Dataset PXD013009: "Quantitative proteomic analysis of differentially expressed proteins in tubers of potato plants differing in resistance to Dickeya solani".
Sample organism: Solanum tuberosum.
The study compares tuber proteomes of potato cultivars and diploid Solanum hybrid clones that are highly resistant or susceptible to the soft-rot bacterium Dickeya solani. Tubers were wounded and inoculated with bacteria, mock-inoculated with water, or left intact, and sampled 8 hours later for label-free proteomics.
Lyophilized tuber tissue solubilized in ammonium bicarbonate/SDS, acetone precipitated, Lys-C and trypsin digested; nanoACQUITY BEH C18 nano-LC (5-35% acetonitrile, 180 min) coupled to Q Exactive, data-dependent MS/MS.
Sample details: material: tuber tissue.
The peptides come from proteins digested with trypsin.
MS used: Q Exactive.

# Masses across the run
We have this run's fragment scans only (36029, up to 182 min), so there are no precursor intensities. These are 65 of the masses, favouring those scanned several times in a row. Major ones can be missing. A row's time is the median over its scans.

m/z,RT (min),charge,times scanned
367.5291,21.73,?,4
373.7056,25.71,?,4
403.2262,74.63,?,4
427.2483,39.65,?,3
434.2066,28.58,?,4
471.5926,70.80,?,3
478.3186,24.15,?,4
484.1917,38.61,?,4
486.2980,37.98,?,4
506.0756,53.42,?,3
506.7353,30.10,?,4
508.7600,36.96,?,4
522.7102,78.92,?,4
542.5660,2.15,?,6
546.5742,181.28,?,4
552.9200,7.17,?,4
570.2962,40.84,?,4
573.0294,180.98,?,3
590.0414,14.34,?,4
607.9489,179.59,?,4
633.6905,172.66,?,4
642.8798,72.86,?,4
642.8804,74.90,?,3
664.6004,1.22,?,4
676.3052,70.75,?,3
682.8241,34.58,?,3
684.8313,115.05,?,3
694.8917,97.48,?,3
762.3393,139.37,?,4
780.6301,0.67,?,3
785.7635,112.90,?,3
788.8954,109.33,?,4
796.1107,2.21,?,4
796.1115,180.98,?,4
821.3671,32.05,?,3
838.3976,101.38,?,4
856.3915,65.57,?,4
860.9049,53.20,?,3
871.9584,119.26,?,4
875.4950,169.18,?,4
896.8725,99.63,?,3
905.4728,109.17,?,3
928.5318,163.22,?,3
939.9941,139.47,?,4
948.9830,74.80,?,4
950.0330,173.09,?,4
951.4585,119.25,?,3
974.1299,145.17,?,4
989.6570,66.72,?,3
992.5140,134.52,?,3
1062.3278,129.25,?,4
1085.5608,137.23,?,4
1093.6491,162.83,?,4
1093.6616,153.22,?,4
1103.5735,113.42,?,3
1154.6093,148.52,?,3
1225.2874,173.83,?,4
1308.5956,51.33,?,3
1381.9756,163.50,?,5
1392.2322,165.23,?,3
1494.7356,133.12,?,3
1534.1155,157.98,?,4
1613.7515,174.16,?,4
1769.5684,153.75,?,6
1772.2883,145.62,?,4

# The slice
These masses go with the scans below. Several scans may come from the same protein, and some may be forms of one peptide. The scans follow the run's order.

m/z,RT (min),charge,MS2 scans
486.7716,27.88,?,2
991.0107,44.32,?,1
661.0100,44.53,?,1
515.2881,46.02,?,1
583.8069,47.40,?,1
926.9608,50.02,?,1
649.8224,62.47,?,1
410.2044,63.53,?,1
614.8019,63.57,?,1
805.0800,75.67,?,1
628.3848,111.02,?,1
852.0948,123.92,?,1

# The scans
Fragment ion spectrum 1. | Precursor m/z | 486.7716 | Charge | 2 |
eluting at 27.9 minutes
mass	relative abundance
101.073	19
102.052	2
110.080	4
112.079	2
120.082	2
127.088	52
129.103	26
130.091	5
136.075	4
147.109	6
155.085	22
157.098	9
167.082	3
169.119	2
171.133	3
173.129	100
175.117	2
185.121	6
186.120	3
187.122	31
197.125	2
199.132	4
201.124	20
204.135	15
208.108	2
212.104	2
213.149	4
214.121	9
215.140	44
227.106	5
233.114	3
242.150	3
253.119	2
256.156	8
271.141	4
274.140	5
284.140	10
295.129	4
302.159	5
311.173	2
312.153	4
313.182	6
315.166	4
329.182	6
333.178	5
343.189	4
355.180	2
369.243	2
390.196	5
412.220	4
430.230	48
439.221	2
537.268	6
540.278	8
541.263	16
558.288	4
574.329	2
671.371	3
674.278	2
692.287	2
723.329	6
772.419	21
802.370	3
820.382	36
Possible identities:
1) TVTIQPEGK (prob. 99%)
From: Ribosomal eL28/Mak16 domain-containing protein (KY290_019271, A0ABQ7VH99)
Assignments: y1-H2O at 129.10 | a2 at 173.13 | b2 at 201.12 | y2 at 204.14 | y3-H2O at 315.17 | y3 at 333.18 | y4-H2O at 412.22 | y4 at 430.23 | y5-H2O at 540.28 | y5-NH3 at 541.26 | y5 at 558.29 | y6 at 671.37 | y7 at 772.42

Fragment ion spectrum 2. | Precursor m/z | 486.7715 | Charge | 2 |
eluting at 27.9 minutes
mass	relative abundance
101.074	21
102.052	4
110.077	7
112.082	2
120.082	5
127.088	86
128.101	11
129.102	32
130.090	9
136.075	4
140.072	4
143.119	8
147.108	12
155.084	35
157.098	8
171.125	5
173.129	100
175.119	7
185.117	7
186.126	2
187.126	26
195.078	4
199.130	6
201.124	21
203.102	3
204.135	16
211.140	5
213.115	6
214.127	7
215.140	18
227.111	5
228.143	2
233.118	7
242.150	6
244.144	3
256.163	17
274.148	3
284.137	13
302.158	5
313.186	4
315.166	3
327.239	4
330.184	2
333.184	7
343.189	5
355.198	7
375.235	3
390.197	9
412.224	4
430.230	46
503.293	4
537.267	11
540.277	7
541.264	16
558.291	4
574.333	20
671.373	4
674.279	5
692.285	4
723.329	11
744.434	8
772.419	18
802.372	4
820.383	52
Same precursor as scan 1 and at about the same time. The peaks in common include that scan's b2, y2, y4, y5, y6 and y7.
Possible identities:
1) TVTIQPEGK (prob. 99%)
From: Ribosomal eL28/Mak16 domain-containing protein (KY290_019271, A0ABQ7VH99)
Assignments: y1-H2O at 129.10 | a2 at 173.13 | y2-H2O at 186.13 | b2 at 201.12 | y2 at 204.14 | y3-H2O at 315.17 | y4-H2O at 412.22 | y4 at 430.23 | y5-H2O at 540.28 | y5-NH3 at 541.26 | y5 at 558.29 | y6 at 671.37 | y7 at 772.42

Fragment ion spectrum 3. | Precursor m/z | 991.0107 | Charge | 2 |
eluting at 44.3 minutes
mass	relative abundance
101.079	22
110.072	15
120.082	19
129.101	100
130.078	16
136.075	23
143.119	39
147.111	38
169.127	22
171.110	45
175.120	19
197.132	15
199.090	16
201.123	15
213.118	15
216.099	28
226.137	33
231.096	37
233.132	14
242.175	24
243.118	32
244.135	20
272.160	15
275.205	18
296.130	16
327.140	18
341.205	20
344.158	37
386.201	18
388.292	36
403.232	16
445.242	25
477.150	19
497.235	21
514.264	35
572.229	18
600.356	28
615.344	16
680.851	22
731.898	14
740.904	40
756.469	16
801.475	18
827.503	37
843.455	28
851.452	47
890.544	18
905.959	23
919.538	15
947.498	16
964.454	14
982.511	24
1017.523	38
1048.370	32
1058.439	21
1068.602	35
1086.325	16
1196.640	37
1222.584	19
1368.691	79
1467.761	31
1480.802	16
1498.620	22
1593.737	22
Possible identities:
1) AVTNQVGDNYYRPDLKK (prob. 99%)
From: Ribosomal eL28/Mak16 domain-containing protein (KY290_019271, A0ABQ7VH99)
Assignments: y1-H2O at 129.10 | immonium Y at 136.08 | a2 at 143.12 | y1 at 147.11 | b2 at 171.11 | b3 at 272.16 | y2 at 275.21 | internal TNQ at 344.16 | b4 at 386.20 | y3 at 388.29 | b5-NH3 at 497.24 | b5 at 514.26 | y6 at 756.47 | y15 2+ at 905.96 | y7 at 919.54 | p-NH3 2+ at 982.51 | y9 at 1196.64 | y11 at 1368.69 | y12 at 1467.76 | b14 at 1593.74

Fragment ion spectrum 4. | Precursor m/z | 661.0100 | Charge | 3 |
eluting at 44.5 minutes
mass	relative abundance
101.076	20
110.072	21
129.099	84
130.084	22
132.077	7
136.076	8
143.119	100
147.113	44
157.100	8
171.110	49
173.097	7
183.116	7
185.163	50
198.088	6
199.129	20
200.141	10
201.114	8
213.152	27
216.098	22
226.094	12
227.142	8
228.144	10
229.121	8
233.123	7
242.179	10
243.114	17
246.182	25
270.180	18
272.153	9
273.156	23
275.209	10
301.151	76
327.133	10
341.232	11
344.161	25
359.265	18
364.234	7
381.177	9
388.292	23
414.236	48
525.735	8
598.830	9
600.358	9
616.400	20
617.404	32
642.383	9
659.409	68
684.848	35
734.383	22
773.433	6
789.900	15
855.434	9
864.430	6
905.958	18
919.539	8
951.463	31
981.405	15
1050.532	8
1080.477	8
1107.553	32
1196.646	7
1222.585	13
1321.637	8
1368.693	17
The same neutral mass as scan 3, in a different charge state and at about the same time. Shared peaks include scan 3's b2, y1, y2, y3, y7, y9, y11 and y15 2+.
Possible identities:
1) AVTNQVGDNYYRPDLKK (prob. 99%)
From: Ribosomal eL28/Mak16 domain-containing protein (KY290_019271, A0ABQ7VH99)
Assignments: y1-NH3 at 130.08 | immonium Y at 136.08 | a2 at 143.12 | y1 at 147.11 | b2 at 171.11 | y2 at 275.21 | y3 at 388.29 | y9 2+ at 598.83 | y11 2+ at 684.85 | y12 2+ at 734.38 | y13-NH3 2+ at 789.90 | y14 2+ at 855.43 | y15 2+ at 905.96 | y7 at 919.54 | y9 at 1196.65 | y11 at 1368.69

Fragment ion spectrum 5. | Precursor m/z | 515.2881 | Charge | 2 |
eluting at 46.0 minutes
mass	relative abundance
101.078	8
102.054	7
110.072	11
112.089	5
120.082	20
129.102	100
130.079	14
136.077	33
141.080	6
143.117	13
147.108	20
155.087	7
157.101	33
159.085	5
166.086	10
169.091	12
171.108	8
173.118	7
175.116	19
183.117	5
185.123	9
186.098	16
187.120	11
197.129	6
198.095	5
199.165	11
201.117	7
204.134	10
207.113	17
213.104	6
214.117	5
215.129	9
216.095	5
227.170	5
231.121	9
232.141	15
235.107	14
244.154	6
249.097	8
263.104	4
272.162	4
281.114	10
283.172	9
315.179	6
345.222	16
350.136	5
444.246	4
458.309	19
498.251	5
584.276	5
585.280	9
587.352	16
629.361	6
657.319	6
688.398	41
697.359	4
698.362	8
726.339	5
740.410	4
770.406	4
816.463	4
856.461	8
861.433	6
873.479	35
Possible identities:
1) GVGQTEILGR (prob. 99%)
From: DNA damage-inducible protein 1 (KY290_006443, A0ABQ7WID4)
Assignments: immonium E at 102.05 | a2 at 129.10 | y1 at 175.12 | b3 at 214.12 | y2 at 232.14 | y3 at 345.22 | y4 at 458.31 | y5 at 587.35 | y6 at 688.40 | y7 at 816.46 | y8-NH3 at 856.46 | y8 at 873.48

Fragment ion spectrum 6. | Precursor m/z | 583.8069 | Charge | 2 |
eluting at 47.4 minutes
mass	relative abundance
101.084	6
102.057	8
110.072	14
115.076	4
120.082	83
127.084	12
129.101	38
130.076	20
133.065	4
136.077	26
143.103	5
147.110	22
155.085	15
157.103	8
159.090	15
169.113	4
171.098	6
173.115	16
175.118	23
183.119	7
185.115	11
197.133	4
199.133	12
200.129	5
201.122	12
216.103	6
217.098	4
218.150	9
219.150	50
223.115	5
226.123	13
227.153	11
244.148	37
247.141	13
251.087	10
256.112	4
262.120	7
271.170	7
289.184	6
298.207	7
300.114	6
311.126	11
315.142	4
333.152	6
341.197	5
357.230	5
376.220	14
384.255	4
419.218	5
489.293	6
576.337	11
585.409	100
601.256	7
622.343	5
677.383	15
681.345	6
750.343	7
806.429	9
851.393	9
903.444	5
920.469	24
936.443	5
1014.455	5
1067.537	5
Possible identities:
1) VFNETSLSAAK (prob. 99%)
From: Isoamyl acetate-hydrolyzing esterase (KY290_028922, A0ABQ7UJ96)
Assignments: immonium F at 120.08 | y1-H2O at 129.10 | y1 at 147.11 | y2-NH3 at 201.12 | y2 at 218.15 | a2 at 219.15 | b2 at 247.14 | y3 at 289.18 | y4 at 376.22 | y6 at 576.34 | y7 at 677.38 | y8 at 806.43 | y9-NH3 at 903.44 | y9 at 920.47 | y10 at 1067.54

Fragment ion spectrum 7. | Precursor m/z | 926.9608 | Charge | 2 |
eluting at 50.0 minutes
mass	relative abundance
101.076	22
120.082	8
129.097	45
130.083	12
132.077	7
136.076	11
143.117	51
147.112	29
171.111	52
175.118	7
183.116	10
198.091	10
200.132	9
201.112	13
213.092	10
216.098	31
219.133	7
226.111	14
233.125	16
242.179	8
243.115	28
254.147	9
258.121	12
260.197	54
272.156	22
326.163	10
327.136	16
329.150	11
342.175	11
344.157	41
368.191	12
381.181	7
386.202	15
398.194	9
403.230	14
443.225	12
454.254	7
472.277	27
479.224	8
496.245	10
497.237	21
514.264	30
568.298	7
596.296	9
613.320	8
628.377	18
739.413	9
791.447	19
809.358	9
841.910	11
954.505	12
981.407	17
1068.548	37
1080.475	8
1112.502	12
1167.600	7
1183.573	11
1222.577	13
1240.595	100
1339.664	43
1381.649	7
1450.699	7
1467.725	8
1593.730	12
Relative to scan 3, the neutral mass is about 128.10 Da lighter. Shared peaks include scan 3's b2, b3, b4, b5, b14 and y1. Shifted by that mass: scan 3's y3 to 260.20 (y2 here), y6 to 628.38 (y5 here), y7 to 791.45 (y6 here), y9 to 1068.55 (y8 here), y11 to 1240.60 (y10 here).
Possible identities:
1) AVTNQVGDNYYRPDLK (prob. 99%)
From: Ribosomal eL28/Mak16 domain-containing protein (KY290_019271, A0ABQ7VH99)
Assignments: immonium Y at 136.08 | a2 at 143.12 | y1 at 147.11 | b2 at 171.11 | internal TN at 216.10 | b3-H2O at 254.15 | y2 at 260.20 | b3 at 272.16 | internal YY at 327.14 | internal NQV at 342.18 | internal TNQ at 344.16 | b4-H2O at 368.19 | b4 at 386.20 | internal VTNQ at 443.23 | y4 at 472.28 | b5-H2O at 496.25 | b5-NH3 at 497.24 | b5 at 514.26 | b6-NH3 at 596.30 | y5 at 628.38 | y6 at 791.45 | y14 2+ at 841.91 | y7 at 954.51 | y8 at 1068.55 | y9 at 1183.57 | y10-H2O at 1222.58 | y10 at 1240.60 | y11 at 1339.66 | b12 at 1381.65 | y12-NH3 at 1450.70 | y12 at 1467.73 | b14 at 1593.73

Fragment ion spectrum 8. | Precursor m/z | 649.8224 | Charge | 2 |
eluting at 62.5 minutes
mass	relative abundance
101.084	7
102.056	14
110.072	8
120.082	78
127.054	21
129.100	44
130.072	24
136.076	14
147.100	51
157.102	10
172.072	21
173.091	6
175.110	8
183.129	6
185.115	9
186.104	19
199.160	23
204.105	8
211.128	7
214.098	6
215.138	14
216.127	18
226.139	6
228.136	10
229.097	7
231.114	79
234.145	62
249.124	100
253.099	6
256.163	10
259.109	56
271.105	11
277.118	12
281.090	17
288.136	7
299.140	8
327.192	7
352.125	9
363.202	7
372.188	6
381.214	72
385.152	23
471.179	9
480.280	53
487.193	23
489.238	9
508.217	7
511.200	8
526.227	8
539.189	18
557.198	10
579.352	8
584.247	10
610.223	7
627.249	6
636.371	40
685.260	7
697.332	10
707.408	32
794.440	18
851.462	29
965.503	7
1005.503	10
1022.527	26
Possible identities:
1) EFGNGSAGVVFSK (prob. 99%)
From: Ribosomal eL28/Mak16 domain-containing protein (KY290_019271, A0ABQ7VH99)
Assignments: a1 at 102.06 | immonium F at 120.08 | internal GN at 172.07 | internal AGV at 228.14 | y2 at 234.15 | a2 at 249.12 | b2-H2O at 259.11 | b2 at 277.12 | y3-H2O at 363.20 | y3 at 381.21 | y4 at 480.28 | b5-H2O at 487.19 | y5 at 579.35 | y6 at 636.37 | y7 at 707.41 | y8 at 794.44 | y9 at 851.46 | y10 at 965.50 | y11-NH3 at 1005.50 | y11 at 1022.53

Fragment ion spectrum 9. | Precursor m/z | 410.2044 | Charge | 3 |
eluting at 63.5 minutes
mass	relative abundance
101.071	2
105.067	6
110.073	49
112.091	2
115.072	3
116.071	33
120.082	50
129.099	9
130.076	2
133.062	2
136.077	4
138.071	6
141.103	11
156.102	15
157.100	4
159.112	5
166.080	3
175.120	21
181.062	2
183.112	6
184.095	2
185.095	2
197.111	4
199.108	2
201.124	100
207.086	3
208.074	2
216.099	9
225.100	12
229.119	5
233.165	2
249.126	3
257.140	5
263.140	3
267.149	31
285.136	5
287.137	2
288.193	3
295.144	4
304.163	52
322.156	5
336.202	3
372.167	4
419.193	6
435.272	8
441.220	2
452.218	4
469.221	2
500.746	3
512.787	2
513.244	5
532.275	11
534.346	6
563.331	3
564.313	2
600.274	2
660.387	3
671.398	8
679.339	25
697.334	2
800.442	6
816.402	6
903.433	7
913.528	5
Possible identities:
1) DIPSHFLDER (prob. 99%)
From: DNA damage-inducible protein 1 (KY290_006443, A0ABQ7WID4)
Assignments: immonium H at 110.07 | immonium F at 120.08 | y1 at 175.12 | a2 at 201.12 | internal SH-H2O at 207.09 | internal SH at 225.10 | b2 at 229.12 | internal HF-CO at 257.14 | internal HF at 285.14 | y2-NH3 at 287.14 | y2 at 304.16 | internal SHF at 372.17 | y3 at 419.19 | y7 2+ at 452.22 | internal PSHF at 469.22 | y8 2+ at 500.75 | internal HFLD at 513.24 | y4 at 532.28 | y5 at 679.34 | b6 at 697.33 | y6 at 816.40 | y7 at 903.43

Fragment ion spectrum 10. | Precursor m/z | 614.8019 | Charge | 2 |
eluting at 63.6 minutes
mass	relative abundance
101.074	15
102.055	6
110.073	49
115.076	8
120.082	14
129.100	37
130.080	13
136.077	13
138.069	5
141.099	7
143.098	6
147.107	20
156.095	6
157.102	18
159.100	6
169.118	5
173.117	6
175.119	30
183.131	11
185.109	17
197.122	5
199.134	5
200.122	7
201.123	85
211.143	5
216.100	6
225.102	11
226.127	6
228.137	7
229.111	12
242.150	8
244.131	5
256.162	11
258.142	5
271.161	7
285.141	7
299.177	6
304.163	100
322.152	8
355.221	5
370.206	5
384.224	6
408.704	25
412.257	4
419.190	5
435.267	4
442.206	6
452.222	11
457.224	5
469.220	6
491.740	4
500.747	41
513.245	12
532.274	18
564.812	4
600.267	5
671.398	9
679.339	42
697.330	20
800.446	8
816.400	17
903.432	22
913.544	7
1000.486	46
Same neutral mass as scan 9, at another charge and at about the same time. The peaks in common include scan 9's y2, y3, y4, y5, y6, y7, y7 2+ and y8 2+.
Possible identities:
1) DIPSHFLDER (prob. 99%)
From: DNA damage-inducible protein 1 (KY290_006443, A0ABQ7WID4)
Assignments: immonium E at 102.06 | immonium H at 110.07 | immonium F at 120.08 | y1 at 175.12 | a2 at 201.12 | internal IP at 211.14 | y2 at 304.16 | internal PSH at 322.15 | y6 2+ at 408.70 | y3 at 419.19 | y7 2+ at 452.22 | internal PSHF at 469.22 | y8-H2O 2+ at 491.74 | y8 2+ at 500.75 | internal HFLD at 513.25 | y4 at 532.27 | y5 at 679.34 | b6 at 697.33 | y6 at 816.40 | y7 at 903.43 | y8 at 1000.49

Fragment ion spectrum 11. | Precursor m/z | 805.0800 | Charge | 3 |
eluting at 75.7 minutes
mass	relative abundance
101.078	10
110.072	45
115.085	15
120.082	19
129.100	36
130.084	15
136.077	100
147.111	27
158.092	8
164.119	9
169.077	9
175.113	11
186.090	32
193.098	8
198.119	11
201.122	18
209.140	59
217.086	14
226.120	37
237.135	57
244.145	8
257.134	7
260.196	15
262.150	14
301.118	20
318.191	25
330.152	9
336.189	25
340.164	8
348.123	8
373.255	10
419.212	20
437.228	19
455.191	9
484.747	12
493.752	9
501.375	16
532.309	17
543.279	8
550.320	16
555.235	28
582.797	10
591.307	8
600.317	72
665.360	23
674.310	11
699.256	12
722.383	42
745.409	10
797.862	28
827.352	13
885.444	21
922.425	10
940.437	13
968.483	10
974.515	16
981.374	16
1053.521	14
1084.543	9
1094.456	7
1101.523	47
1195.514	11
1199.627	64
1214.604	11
Possible identities:
1) HVVTIDGYTDIPQNDEDKLLK (prob. 99%)
From: Cysteine protease (LOC102578718, M0ZWN3)
Assignments: immonium H at 110.07 | y1-NH3 at 130.08 | immonium Y at 136.08 | y1 at 147.11 | internal VT at 201.12 | a2 at 209.14 | internal PQ at 226.12 | b2 at 237.14 | y2 at 260.20 | b3-H2O at 318.19 | internal PQN at 340.16 | internal PQND at 455.19 | b9-H2O 2+ at 484.75 | b9 2+ at 493.75 | y4 at 501.38 | y9-NH3 2+ at 543.28 | y10-H2O 2+ at 591.31 | y10 2+ at 600.32 | b6 at 665.36 | internal PQNDED at 699.26 | b7 at 722.38 | b8 at 885.44 | b9-H2O at 968.48 | y8 at 974.52 | b10 at 1101.52 | y10 at 1199.63 | b11 at 1214.60

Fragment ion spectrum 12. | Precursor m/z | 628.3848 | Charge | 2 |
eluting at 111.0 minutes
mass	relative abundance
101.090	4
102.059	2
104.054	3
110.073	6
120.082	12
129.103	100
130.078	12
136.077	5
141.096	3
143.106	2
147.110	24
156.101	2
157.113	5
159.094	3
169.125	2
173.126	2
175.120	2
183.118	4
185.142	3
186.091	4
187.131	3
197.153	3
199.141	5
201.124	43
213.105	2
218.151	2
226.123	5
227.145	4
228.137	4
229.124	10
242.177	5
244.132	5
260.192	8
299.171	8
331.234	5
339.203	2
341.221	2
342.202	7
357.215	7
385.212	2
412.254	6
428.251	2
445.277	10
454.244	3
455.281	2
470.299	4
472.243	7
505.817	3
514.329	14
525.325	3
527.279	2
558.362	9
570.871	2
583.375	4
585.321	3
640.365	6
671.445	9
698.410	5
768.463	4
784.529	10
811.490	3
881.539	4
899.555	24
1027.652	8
Possible identities:
1) DIKDLLINAIK (prob. 99%)
From: NADP-dependent oxidoreductase domain-containing protein (KY290_034946, A0ABQ7U6F7)
Assignments: y1-H2O at 129.10 | a2 at 201.12 | internal INA at 299.17 | y3 at 331.23 | b3-H2O at 339.20 | internal LIN at 341.22 | internal DLL at 342.20 | b3 at 357.22 | internal LINA at 412.25 | y4-NH3 at 428.25 | y4 at 445.28 | internal IKDL at 470.30 | b4 at 472.24 | y9-NH3 2+ at 505.82 | y9 2+ at 514.33 | y5 at 558.36 | y10 2+ at 570.87 | b5 at 585.32 | y6 at 671.45 | b6 at 698.41 | y7 at 784.53 | b7 at 811.49 | y8-H2O at 881.54 | y8 at 899.56 | y9 at 1027.65

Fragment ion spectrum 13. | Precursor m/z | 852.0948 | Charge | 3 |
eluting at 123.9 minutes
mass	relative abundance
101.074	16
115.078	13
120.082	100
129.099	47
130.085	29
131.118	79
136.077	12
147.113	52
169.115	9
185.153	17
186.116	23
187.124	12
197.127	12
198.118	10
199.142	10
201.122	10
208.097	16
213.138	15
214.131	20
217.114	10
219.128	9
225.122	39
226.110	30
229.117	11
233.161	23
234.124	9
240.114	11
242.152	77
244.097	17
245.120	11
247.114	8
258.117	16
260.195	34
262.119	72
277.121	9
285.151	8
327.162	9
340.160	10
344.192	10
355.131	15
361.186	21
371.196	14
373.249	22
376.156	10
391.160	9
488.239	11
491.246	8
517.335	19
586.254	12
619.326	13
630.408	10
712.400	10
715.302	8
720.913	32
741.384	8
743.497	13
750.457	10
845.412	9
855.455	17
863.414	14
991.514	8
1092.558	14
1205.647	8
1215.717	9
Possible identities:
1) LQENFNVLDFELTKEDMDLIK (prob. 99%)
From: NADP-dependent oxidoreductase domain-containing protein (KY290_034946, A0ABQ7U6F7)
Assignments: immonium F at 120.08 | y1-NH3 at 130.09 | y1 at 147.11 | b2-NH3 at 225.12 | b2 at 242.15 | y2 at 260.20 | internal FNV at 361.19 | b3 at 371.20 | internal ENF at 391.16 | y12 2+ at 741.38 | b7 at 845.41 | y7 at 863.41 | y8 at 991.51 | y9 at 1092.56 | y10 at 1205.65

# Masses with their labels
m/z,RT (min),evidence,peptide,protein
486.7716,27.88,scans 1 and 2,TVTIQPEGK,Ribosomal eL28/Mak16 domain-containing protein (A0ABQ7VH99)
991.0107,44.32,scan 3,AVTNQVGDNYYRPDLKK,Ribosomal eL28/Mak16 domain-containing protein (A0ABQ7VH99)
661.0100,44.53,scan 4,AVTNQVGDNYYRPDLKK,Ribosomal eL28/Mak16 domain-containing protein (A0ABQ7VH99)
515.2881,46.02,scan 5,GVGQTEILGR,DNA damage-inducible protein 1 (A0ABQ7WID4)
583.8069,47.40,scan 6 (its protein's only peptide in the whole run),VFNETSLSAAK,Isoamyl acetate-hydrolyzing esterase (A0ABQ7UJ96) (rests on one peptide)
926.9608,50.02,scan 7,AVTNQVGDNYYRPDLK,Ribosomal eL28/Mak16 domain-containing protein (A0ABQ7VH99)
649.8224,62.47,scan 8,EFGNGSAGVVFSK,Ribosomal eL28/Mak16 domain-containing protein (A0ABQ7VH99)
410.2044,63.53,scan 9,DIPSHFLDER,DNA damage-inducible protein 1 (A0ABQ7WID4)
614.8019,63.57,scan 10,DIPSHFLDER,DNA damage-inducible protein 1 (A0ABQ7WID4)
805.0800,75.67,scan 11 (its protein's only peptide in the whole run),HVVTIDGYTDIPQNDEDKLLK,Cysteine protease (M0ZWN3) (rests on one peptide)
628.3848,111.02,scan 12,DIKDLLINAIK,NADP-dependent oxidoreductase domain-containing protein (A0ABQ7U6F7)
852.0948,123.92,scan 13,LQENFNVLDFELTKEDMDLIK,NADP-dependent oxidoreductase domain-containing protein (A0ABQ7U6F7)

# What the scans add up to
- Scans 1, 2, 3, 4, 7 and 8: 4 peptides of Ribosomal eL28/Mak16 domain-containing protein (KY290_019271, A0ABQ7VH99). These scans cover residues 23-35, 56-64 and 100-116 of its 143 residues.
- Scans 5, 9 and 10: 2 peptides of DNA damage-inducible protein 1 (KY290_006443, A0ABQ7WID4). These scans cover residues 247-256 and 320-329 of its 408 residues.
- Scans 12 and 13: 2 peptides of NADP-dependent oxidoreductase domain-containing protein (KY290_034946, A0ABQ7U6F7). These scans cover residues 25-35 and 268-288 of its 309 residues.